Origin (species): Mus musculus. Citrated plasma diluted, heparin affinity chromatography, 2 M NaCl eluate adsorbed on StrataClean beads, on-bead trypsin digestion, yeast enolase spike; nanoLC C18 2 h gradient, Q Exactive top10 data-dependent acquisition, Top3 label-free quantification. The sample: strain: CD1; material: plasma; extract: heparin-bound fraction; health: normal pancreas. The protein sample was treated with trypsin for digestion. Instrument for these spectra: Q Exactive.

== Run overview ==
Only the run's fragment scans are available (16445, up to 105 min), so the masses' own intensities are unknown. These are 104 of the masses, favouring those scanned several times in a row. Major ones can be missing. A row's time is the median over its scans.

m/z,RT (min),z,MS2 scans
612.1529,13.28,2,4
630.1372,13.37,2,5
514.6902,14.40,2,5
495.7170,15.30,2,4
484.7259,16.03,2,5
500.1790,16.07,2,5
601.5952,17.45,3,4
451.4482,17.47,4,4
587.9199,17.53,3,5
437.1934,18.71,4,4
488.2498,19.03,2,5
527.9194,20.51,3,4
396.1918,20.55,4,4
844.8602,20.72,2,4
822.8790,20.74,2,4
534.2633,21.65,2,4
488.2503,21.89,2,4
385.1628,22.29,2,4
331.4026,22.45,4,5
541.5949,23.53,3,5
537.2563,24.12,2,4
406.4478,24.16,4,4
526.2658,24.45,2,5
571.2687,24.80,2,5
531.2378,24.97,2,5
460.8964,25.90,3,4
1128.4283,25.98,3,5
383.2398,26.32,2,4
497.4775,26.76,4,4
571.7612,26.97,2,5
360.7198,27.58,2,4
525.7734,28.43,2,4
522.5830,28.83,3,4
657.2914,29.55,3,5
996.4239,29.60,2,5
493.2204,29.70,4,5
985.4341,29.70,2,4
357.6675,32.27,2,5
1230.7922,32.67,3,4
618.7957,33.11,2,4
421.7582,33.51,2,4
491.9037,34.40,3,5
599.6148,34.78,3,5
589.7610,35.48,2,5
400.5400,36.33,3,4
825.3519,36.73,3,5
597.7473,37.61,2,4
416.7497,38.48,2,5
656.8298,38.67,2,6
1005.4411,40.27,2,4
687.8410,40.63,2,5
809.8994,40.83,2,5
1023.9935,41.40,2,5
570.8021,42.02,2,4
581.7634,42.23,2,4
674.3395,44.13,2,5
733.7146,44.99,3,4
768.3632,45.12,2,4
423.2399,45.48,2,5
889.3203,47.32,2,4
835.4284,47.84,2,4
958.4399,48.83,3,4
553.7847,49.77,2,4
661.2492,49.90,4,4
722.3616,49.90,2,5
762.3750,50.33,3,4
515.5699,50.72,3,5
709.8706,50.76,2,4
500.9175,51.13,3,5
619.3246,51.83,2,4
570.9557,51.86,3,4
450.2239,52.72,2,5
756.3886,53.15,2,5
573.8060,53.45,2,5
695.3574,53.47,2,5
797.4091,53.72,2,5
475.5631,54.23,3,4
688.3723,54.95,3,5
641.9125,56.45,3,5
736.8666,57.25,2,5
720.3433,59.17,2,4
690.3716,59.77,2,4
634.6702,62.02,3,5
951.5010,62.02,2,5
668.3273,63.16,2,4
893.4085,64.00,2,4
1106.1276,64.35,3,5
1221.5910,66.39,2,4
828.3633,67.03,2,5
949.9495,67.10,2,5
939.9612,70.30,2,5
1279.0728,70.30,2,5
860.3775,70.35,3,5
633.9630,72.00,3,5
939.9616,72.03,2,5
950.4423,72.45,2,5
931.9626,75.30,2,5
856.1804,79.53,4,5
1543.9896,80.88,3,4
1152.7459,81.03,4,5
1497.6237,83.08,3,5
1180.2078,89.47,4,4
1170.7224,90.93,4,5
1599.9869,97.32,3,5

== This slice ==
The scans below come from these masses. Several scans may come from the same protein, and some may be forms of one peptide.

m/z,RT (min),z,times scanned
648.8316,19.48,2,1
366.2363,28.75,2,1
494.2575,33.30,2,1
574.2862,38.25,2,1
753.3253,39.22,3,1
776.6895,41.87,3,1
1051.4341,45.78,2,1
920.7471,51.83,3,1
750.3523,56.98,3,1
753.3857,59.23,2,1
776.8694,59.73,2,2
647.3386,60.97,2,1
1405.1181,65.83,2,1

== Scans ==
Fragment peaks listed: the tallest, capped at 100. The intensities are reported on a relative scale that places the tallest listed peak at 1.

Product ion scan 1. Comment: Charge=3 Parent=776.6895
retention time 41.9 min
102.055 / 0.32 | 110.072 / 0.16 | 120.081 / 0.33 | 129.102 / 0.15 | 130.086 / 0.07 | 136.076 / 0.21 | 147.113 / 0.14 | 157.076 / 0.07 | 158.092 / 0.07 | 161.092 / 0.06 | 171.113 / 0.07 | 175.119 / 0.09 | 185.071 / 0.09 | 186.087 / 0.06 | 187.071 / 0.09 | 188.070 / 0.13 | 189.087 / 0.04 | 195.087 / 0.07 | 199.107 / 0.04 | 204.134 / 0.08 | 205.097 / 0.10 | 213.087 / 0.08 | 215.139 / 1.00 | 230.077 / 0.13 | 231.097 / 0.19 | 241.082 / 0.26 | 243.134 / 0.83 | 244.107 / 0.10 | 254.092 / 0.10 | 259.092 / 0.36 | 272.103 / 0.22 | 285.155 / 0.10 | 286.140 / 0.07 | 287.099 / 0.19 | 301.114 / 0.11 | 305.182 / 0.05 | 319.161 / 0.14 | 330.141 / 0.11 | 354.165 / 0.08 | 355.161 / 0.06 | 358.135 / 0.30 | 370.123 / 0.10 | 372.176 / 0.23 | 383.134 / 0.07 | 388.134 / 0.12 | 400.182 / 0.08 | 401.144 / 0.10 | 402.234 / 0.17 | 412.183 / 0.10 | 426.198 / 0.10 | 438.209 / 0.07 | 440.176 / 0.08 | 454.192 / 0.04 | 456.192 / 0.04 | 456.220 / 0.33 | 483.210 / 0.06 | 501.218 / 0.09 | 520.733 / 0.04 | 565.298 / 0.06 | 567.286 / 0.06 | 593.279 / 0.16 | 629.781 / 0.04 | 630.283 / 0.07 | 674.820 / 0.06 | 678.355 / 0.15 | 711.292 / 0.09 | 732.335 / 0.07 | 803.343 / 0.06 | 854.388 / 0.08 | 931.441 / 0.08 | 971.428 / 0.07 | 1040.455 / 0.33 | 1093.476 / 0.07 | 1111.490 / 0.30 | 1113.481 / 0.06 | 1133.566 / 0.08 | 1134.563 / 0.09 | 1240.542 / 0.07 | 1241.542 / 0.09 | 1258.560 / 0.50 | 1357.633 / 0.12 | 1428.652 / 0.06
Rank 1: IEEELGDNAVFAGENFHHGDK (99%)
Protein: Enolase 1 (ENO1, P00924, Saccharomyces cerevisiae), a common contaminant
Assignments: immonium E 102.055, immonium H 110.072, immonium F 120.081, y1-18 129.102, y1-17 130.086, y1 147.113, NA-28 internal 158.092, LG internal 171.113, NA internal 186.087, GE internal 187.071, HG internal 195.087, a2 215.139, DN internal 230.077, EE-28 internal 231.097, EE-18 internal 241.082, b2 243.134, EE internal 259.092, NAV internal 285.155, LGD internal 286.140, GDN internal 287.099, DNA internal 301.114, y3 319.161, b3-18 354.165, GDNA internal 358.135, EEE-18 internal 370.123, b3 372.176, EEE internal 388.134, LGDN internal 400.182, y4-18 438.209, y4 456.220, b4-18 483.210, b4 501.218, y9^2+ 520.733, y5 593.279, y11^2+ 629.781, y7 854.388, b9 971.428, y9 1040.455, y10-18 1093.476, y10 1111.490, y11-18 1240.542, y11-17 1241.542, y11 1258.560, y12 1357.633, y13 1428.652

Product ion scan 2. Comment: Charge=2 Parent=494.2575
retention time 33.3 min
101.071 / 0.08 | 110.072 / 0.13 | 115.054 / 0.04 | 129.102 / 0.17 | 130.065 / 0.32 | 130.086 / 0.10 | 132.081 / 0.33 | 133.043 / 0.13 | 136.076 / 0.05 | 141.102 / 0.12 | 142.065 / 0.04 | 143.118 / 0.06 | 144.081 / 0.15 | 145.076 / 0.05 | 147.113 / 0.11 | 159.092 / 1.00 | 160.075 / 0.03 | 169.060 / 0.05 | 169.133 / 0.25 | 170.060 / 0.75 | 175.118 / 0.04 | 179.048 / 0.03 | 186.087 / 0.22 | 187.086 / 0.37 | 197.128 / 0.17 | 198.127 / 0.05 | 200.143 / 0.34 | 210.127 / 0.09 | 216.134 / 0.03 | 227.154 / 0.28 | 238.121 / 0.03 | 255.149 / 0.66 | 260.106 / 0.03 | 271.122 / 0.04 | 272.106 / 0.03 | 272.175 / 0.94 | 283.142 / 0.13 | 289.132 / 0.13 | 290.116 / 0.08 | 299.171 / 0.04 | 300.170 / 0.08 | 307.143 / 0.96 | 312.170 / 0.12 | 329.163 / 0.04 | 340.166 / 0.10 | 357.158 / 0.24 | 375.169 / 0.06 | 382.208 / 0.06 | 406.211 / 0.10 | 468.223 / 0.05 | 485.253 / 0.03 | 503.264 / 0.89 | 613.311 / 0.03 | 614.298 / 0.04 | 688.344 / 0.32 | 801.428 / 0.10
Rank 1: WIGQPVC[Carbamidomethyl]K (99%)
Protein: Complement factor H (Cfh, P06909)
Assignments: immonium Q 101.071, y1-18 129.102, y1-17 130.086, immonium C(cam) 133.043, y1 147.113, immonium W 159.092, PV-28 internal 169.133, GQ internal 186.087, PV internal 197.128, VC[Carbamidomethyl] internal 260.106, a2 272.175, GQP internal 283.142, y2-18 289.132, y2-17 290.116, IGQ internal 299.171, b2 300.170, y2 307.143, PVC[Carbamidomethyl] internal 357.158, GQPV internal 382.208, y3 406.211, b4-17 468.223, b4 485.253, y4 503.264, y5-17 614.298, y6 688.344, y7 801.428

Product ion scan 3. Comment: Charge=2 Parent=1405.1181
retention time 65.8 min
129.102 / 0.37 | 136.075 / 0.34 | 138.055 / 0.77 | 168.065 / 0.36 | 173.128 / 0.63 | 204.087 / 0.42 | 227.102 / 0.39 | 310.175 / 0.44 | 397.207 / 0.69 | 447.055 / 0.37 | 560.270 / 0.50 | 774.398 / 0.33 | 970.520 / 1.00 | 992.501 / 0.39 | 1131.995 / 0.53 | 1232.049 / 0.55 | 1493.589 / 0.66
Rank 1: unassigned

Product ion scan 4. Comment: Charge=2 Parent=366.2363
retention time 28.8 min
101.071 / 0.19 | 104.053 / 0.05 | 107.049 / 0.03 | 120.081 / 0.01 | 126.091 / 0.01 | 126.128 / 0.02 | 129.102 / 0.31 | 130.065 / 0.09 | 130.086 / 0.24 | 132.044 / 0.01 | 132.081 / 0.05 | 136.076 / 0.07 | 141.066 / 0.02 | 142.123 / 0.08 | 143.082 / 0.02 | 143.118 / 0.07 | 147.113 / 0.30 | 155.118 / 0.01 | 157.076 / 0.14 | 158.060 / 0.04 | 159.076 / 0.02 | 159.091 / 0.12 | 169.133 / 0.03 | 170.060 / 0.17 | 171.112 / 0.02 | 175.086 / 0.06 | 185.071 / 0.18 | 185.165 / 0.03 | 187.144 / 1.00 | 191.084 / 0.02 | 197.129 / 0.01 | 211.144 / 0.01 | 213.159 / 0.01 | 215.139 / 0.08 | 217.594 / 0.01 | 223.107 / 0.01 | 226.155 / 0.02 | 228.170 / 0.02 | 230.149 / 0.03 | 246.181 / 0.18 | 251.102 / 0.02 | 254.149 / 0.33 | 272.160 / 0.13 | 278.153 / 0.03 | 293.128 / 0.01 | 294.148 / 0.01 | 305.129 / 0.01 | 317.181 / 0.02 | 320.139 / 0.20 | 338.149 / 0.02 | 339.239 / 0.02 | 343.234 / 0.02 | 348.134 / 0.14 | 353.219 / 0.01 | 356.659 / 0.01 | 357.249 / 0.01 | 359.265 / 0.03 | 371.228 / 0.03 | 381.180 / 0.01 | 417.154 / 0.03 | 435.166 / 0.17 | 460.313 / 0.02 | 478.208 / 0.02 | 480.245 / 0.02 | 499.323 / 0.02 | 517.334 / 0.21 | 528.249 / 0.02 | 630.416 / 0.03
Rank 1: TLGTIVK (90%)
Protein: Complement factor H (Cfh, P06909)
Assignments: y1-18 129.102, y1-17 130.086, GT-18 internal 141.066, LG-28 internal 143.118, y1 147.113, GT internal 159.076, LG internal 171.112, IV-28 internal 185.165, a2 187.144, b2-18 197.129, IV internal 213.159, b2 215.139, y2-18 228.170, y2 246.181, b3-18 254.149, b3 272.160, y3 359.265, GTIV internal 371.228, y4 460.313, y5-18 499.323, y5 517.334, y6 630.416

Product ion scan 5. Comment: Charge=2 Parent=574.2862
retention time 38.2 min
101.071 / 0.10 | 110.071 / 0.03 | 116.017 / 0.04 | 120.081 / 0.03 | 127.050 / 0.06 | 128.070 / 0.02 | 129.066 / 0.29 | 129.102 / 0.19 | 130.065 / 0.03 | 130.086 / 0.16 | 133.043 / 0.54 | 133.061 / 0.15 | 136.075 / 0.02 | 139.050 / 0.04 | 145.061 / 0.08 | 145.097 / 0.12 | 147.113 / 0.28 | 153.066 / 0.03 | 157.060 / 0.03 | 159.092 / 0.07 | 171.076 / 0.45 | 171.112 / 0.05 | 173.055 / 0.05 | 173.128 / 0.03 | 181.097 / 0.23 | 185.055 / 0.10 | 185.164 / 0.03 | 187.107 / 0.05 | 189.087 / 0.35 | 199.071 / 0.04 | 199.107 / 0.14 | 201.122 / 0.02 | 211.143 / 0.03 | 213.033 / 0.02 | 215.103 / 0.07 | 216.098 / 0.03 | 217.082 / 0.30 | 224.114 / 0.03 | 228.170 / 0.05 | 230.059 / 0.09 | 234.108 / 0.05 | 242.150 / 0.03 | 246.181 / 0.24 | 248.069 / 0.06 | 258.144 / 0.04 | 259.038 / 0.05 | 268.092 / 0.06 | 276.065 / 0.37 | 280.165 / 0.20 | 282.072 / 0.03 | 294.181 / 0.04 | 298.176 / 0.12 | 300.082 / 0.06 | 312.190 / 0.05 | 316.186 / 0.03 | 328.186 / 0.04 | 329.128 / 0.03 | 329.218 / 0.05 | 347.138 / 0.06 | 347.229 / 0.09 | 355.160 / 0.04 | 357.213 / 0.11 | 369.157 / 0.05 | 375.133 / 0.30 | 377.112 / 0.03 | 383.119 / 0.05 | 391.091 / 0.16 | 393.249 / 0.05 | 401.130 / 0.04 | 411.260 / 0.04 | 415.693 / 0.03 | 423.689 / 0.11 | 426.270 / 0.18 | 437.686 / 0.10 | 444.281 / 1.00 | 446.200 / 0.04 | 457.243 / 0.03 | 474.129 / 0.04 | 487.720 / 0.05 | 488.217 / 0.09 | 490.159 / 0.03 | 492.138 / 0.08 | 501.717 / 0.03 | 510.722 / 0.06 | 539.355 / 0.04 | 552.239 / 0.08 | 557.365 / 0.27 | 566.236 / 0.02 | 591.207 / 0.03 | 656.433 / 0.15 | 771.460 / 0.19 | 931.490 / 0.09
Rank 1: TDC[Carbamidomethyl]DVLPTVK (99%)
Protein: Complement factor H (Cfh, P06909)
Assignments: y1-18 129.102, y1-17 130.086, immonium C(cam) 133.043, y1 147.113, a2 189.087, b2-18 199.071, b2 217.082, y2-18 228.170, y2 246.181, PTV-18 internal 280.165, LPT-18 internal 294.181, PTV internal 298.176, LPT internal 312.190, DVL internal 328.186, y3-18 329.218, y3 347.229, C[Carbamidomethyl]DV internal 375.133, b3 377.112, DC[Carbamidomethyl]D internal 391.091, VLPT internal 411.260, y4-18 426.270, y4 444.281, y8-18^2+ 457.243, b4-18 474.129, C[Carbamidomethyl]DVL internal 488.217, DC[Carbamidomethyl]DV internal 490.159, b4 492.138, y5-18 539.355, y5 557.365, b5 591.207, y6 656.433, y7 771.460, y8 931.490

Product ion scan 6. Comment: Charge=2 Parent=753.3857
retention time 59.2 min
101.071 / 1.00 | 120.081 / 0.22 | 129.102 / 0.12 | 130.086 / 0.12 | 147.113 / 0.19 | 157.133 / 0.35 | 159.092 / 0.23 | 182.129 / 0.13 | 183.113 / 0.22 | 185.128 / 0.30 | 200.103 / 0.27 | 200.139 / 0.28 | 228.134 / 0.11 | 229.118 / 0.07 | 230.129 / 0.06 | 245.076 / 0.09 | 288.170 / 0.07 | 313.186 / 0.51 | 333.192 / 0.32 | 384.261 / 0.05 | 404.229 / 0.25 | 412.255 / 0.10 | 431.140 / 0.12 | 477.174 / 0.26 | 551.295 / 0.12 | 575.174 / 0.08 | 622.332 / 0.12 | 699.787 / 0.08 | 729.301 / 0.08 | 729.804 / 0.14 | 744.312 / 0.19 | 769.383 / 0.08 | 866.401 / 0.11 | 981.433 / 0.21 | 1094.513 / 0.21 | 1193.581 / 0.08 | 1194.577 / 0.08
Rank 1: LAQVLDDEAFAWK (99%)
Protein: Carbohydrate sulfotransferase 15 (Chst15, Q91XQ5)
Assignments: immonium Q 101.071, immonium F 120.081, y1-18 129.102, y1-17 130.086, y1 147.113, a2 157.133, immonium W 159.092, b2 185.128, AQ internal 200.103, QV-28 internal 200.139, QV internal 228.134, LD internal 229.118, DE internal 245.076, b3 313.186, y2 333.192, a4 384.261, y3 404.229, b4 412.255, DDEA internal 431.140, y4 551.295, y5 622.332, y7 866.401, y8 981.433, y9 1094.513, y10 1193.581, y10 iso1 1194.577

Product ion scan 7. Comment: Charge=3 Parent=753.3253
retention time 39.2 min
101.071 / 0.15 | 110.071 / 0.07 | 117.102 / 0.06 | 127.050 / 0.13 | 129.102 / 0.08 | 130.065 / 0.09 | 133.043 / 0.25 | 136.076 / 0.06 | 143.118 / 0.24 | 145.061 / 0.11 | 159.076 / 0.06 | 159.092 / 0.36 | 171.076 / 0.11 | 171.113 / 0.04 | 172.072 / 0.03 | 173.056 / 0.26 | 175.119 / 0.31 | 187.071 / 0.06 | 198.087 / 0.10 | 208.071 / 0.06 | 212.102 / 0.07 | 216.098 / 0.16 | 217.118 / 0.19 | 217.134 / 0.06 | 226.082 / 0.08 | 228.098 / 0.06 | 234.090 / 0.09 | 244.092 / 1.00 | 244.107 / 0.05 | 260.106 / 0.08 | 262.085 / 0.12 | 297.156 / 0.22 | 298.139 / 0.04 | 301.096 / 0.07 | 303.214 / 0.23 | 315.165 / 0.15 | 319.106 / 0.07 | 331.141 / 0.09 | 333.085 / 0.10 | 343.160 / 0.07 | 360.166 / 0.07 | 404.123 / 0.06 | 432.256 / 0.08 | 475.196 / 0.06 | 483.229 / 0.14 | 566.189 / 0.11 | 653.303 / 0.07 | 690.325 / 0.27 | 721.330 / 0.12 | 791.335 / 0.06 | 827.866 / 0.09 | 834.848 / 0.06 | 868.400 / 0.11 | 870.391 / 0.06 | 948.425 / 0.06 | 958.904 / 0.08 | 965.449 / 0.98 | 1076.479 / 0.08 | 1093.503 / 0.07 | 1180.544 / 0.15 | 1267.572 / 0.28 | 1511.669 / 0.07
Rank 1: GDAVC[Carbamidomethyl]TGSGWSSQPFC[Carbamidomethyl]EEKR (99%)
Protein: Complement factor H (Cfh, P06909)
Assignments: immonium Q 101.071, immonium C(cam) 133.043, AV-28 internal 143.118, a2 145.061, TG internal 159.076, immonium W 159.092, AV internal 171.113, b2 173.056, y1 175.119, DA internal 187.071, a3 216.098, b3-18 226.082, C[Carbamidomethyl]T-28 internal 234.090, b3 244.092, GW internal 244.107, VC[Carbamidomethyl] internal 260.106, C[Carbamidomethyl]T internal 262.085, C[Carbamidomethyl]TG-18 internal 301.096, y2 303.214, a4 315.165, C[Carbamidomethyl]TG internal 319.106, AVC[Carbamidomethyl] internal 331.141, b4 343.160, y3 432.256, y7^2+ 483.229, FC[Carbamidomethyl]EE internal 566.189, y5 721.330, PFC[Carbamidomethyl]EEK internal 791.335, y14^2+ 827.866, y6 868.400, y7-17 948.425, y7 965.449, y8-17 1076.479, y8 1093.503, y9 1180.544, y10 1267.572

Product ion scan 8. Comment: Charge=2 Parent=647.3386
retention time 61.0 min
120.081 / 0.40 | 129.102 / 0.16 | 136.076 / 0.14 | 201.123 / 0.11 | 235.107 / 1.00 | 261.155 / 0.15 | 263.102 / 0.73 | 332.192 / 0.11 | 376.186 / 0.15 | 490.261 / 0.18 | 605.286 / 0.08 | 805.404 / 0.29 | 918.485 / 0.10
Rank 1: DFLISLDGTANK (99%)
Protein: Enolase 1 (ENO1, P00924, Saccharomyces cerevisiae), a common contaminant
Assignments: immonium F 120.081, y1-18 129.102, IS internal 201.123, a2 235.107, y2 261.155, b2 263.102, y3 332.192, b3 376.186, y5 490.261, y6 605.286, y8 805.404, y9 918.485

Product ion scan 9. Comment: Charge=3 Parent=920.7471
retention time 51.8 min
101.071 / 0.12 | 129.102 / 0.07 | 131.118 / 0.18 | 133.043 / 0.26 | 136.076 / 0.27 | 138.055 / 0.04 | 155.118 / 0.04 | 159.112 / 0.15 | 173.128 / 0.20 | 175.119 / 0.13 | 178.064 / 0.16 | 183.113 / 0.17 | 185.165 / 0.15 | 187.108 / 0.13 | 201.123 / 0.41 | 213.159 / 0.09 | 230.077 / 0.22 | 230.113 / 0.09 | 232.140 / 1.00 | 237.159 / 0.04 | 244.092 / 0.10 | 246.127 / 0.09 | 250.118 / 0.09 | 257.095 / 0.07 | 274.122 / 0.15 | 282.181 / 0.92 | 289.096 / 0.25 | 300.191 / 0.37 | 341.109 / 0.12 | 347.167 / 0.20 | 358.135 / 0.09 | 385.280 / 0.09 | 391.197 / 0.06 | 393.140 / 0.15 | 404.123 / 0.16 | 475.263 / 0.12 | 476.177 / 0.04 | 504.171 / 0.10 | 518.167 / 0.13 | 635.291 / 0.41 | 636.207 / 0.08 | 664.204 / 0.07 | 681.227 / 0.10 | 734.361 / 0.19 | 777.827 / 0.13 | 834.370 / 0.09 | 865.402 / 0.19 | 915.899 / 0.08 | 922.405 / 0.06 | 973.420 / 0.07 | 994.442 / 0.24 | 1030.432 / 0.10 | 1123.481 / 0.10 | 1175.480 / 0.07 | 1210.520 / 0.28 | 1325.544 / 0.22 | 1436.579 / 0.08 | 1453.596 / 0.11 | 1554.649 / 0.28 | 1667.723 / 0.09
Rank 1: LSVLC[Carbamidomethyl]QDNYLTQDSEEMVC[Carbamidomethyl]KDGR (99%)
Protein: Complement factor H (Cfh, P06909)
Assignments: immonium Q 101.071, immonium C(cam) 133.043, immonium Y 136.076, SV-28 internal 159.112, a2 173.128, y1 175.119, b2-18 183.113, VL-28 internal 185.165, SV internal 187.108, b2 201.123, VL internal 213.159, DN internal 230.077, TQ internal 230.113, y2 232.140, QD internal 244.092, LC[Carbamidomethyl]-28 internal 246.127, LC[Carbamidomethyl] internal 274.122, b3-18 282.181, C[Carbamidomethyl]Q internal 289.096, b3 300.191, y3 347.167, QDN internal 358.135, NYL internal 391.197, DNY internal 393.140, C[Carbamidomethyl]QD internal 404.123, y4 475.263, C[Carbamidomethyl]QDN internal 518.167, y5 635.291, y6 734.361, y13^2+ 777.827, y14^2+ 834.370, y7 865.402, y15^2+ 915.899, y8 994.442, y17^2+ 1030.432, y9 1123.481, y10 1210.520, y11 1325.544, y12-17 1436.579, y12 1453.596, y13 1554.649, y14 1667.723

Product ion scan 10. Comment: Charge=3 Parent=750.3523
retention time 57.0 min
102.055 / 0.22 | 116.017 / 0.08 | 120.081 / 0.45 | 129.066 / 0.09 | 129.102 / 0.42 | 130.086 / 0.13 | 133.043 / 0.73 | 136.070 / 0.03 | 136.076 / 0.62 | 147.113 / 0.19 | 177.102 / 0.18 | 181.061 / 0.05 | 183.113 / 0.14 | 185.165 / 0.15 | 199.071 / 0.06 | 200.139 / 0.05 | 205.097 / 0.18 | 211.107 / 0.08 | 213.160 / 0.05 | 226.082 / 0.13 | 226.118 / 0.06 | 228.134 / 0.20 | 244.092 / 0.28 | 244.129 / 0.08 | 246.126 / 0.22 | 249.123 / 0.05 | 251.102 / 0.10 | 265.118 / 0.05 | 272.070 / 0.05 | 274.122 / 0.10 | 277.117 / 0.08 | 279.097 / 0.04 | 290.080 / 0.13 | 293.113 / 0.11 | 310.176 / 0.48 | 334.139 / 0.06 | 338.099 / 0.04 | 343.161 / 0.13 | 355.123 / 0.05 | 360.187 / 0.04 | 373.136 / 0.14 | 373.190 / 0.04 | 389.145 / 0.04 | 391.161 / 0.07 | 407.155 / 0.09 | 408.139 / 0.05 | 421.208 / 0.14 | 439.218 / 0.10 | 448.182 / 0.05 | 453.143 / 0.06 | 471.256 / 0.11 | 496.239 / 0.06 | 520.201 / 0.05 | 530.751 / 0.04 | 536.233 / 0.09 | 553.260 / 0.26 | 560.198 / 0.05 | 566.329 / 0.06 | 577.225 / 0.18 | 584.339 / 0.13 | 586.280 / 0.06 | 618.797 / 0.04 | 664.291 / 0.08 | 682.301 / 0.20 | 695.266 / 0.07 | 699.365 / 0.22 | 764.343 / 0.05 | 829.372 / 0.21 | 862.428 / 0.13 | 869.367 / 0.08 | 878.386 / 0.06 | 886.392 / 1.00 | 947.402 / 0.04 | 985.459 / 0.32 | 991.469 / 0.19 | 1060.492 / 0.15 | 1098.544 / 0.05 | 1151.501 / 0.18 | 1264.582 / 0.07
Rank 1: LNDKLDYEC[Carbamidomethyl]LVGFENEYK (99%)
Protein: Complement factor H (Cfh, P06909)
Assignments: immonium E 102.055, immonium F 120.081, y1-18 129.102, y1-17 130.086, immonium C(cam) 133.043, immonium Y 136.076, y1 147.113, GF-28 internal 177.102, LV-28 internal 185.165, a2 200.139, GF internal 205.097, b2-17 211.107, LV internal 213.160, EN-18 internal 226.082, b2 228.134, EN internal 244.092, DK internal 244.129, C[Carbamidomethyl]L-28 internal 246.126, FE-28 internal 249.123, DY-28 internal 251.102, YE-28 internal 265.118, EC[Carbamidomethyl]-18 internal 272.070, C[Carbamidomethyl]L internal 274.122, FE internal 277.117, DY internal 279.097, EC[Carbamidomethyl] internal 290.080, YE internal 293.113, y2 310.176, GFE internal 334.139, b3 343.161, ENE-18 internal 355.123, ENE internal 373.136, C[Carbamidomethyl]LV internal 373.190, NEY-18 internal 389.145, FEN internal 391.161, NEY internal 407.155, DYE internal 408.139, y3-18 421.208, y3 439.218, GFEN internal 448.182, YEC[Carbamidomethyl] internal 453.143, b4 471.256, b8^2+ 496.239, FENE internal 520.201, y4-17 536.233, y4 553.260, b5-18 566.329, b5 584.339, y5-18 664.291, y5 682.301, b6 699.365, y6 829.372, b7 862.428, y7-17 869.367, y7 886.392, y8 985.459, b8 991.469, y9 1098.544, b9 1151.501, b10 1264.582

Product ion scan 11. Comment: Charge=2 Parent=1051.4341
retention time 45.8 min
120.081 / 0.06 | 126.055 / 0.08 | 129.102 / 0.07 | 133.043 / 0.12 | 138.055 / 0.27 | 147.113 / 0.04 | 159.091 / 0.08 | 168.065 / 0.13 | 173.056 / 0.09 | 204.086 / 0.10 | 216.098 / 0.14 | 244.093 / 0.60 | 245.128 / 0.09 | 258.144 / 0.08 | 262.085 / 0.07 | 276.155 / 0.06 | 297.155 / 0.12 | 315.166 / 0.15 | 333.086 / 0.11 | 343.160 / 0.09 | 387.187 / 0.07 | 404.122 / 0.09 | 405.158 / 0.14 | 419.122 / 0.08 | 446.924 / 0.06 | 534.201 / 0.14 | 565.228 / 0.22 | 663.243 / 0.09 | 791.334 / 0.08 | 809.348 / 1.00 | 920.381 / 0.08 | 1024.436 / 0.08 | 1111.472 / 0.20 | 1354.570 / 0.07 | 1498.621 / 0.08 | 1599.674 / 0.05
Relative to scan 7, this peptide measures about 156.10 Da lighter. Recurring here: scan 7's b2, b3 and b4. Moved by the same mass: that scan's y2 to 147.113 (y1 here), y3 to 276.155 (y2 here), y5 to 565.228 (y4 here), y7 to 809.348 (y6 here), y9 to 1024.436 (y8 here).
Rank 1: GDAVC[Carbamidomethyl]TGSGWSSQPFC[Carbamidomethyl]EEK (99%)
Protein: Complement factor H (Cfh, P06909)
Assignments: immonium F 120.081, y1-18 129.102, immonium C(cam) 133.043, y1 147.113, immonium W 159.091, b2 173.056, a3 216.098, b3 244.093, PF internal 245.128, y2-18 258.144, C[Carbamidomethyl]T internal 262.085, y2 276.155, a4 315.166, b4 343.160, y3-18 387.187, PFC[Carbamidomethyl] internal 405.158, C[Carbamidomethyl]EE internal 419.122, PFC[Carbamidomethyl]E internal 534.201, y4 565.228, PFC[Carbamidomethyl]EE internal 663.243, y6-18 791.334, y6 809.348, y7-17 920.381, y8 1024.436, y9 1111.472, y11 1354.570, y13 1498.621, y14 1599.674

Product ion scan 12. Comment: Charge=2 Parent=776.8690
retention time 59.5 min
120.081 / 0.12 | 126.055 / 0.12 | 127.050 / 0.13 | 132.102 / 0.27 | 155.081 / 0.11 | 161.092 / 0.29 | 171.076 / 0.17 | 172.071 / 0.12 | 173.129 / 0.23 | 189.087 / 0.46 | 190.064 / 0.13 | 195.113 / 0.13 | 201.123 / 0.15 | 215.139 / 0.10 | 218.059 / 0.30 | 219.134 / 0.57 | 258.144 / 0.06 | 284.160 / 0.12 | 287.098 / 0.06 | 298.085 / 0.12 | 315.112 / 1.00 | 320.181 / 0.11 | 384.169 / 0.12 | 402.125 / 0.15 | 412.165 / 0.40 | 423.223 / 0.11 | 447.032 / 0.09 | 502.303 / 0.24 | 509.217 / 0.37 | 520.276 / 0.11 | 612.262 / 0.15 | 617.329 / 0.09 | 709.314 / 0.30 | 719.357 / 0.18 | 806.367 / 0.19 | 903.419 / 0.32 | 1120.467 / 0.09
Rank 1: C[Carbamidomethyl]GPPPPIDNGDITSL (99%)
Protein: Complement factor H (Cfh, P06909)
Assignments: y1 132.102, GP internal 155.081, TS-28 internal 161.092, TS-18 internal 171.076, NG internal 172.071, TS internal 189.087, a2 190.064, PP internal 195.113, y2-18 201.123, IT internal 215.139, b2 218.059, y2 219.134, DNG internal 287.098, b3 315.112, y3 320.181, a4 384.169, DNGD internal 402.125, b4 412.165, PPID internal 423.223, PPPPI internal 502.303, b5 509.217, PPPID internal 520.276, PIDNGD internal 612.262, PPPPID internal 617.329, b7 719.357, b11 1120.467

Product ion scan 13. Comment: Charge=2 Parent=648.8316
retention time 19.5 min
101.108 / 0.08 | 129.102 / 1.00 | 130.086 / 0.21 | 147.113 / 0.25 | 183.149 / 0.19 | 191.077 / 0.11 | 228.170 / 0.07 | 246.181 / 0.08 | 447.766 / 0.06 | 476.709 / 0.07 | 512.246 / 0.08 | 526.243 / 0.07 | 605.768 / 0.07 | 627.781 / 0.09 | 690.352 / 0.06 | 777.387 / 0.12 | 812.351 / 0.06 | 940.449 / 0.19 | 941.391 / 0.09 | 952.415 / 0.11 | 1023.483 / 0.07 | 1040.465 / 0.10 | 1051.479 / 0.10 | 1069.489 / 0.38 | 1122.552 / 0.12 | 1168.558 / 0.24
Rank 1: KVEYSHGEVVK with a sodium ion in place of a proton (+21.982 Da); the site is not settled (90%)
Protein: Complement factor H (Cfh, P06909)
Assignments: a1 101.108, y1-18 129.102, y1-17 130.086, y1 147.113, b2 228.170, y2 246.181, b8^2+ 476.709, b9^2+ 526.243, y6 690.352, y7 777.387, y8 940.449, b8 952.415, a9 1023.483, b9 1051.479, y9 1069.489, y10 1168.558

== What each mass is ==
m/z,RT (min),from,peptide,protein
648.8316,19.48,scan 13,"KVEYSHGEVVK, carrying a sodium ion in place of a proton (+21.982 Da) at an undetermined site",Cfh
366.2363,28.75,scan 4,TLGTIVK,Cfh
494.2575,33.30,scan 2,WIGQPVC[Carbamidomethyl]K,Cfh
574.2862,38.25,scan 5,TDC[Carbamidomethyl]DVLPTVK,Cfh
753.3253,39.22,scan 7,GDAVC[Carbamidomethyl]TGSGWSSQPFC[Carbamidomethyl]EEKR,Cfh
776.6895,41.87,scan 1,IEEELGDNAVFAGENFHHGDK,"ENO1 of Saccharomyces cerevisiae, a contaminant"
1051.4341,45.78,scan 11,GDAVC[Carbamidomethyl]TGSGWSSQPFC[Carbamidomethyl]EEK,Cfh
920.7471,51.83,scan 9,LSVLC[Carbamidomethyl]QDNYLTQDSEEMVC[Carbamidomethyl]KDGR,Cfh
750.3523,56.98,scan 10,LNDKLDYEC[Carbamidomethyl]LVGFENEYK,Cfh
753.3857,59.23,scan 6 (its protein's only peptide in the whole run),LAQVLDDEAFAWK,Chst15 (rests on one peptide)
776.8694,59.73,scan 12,C[Carbamidomethyl]GPPPPIDNGDITSL,Cfh
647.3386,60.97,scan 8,DFLISLDGTANK,"ENO1 of Saccharomyces cerevisiae, a contaminant"
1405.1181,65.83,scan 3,not assigned,-

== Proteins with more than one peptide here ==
- Scans 1 and 8: 2 peptides of Enolase 1 (ENO1, P00924, Saccharomyces cerevisiae), a common contaminant. These scans cover residues 92-103 and 416-436 of its 437 residues.
- Scans 2, 4, 5, 7, 9, 10, 11, 12 and 13: 9 peptides of Complement factor H (Cfh, P06909). These scans cover residues 58-64, 247-266, 528-545, 645-655, 832-854, 992-1001, 1042-1049 and 1114-1128 of its 1234 residues.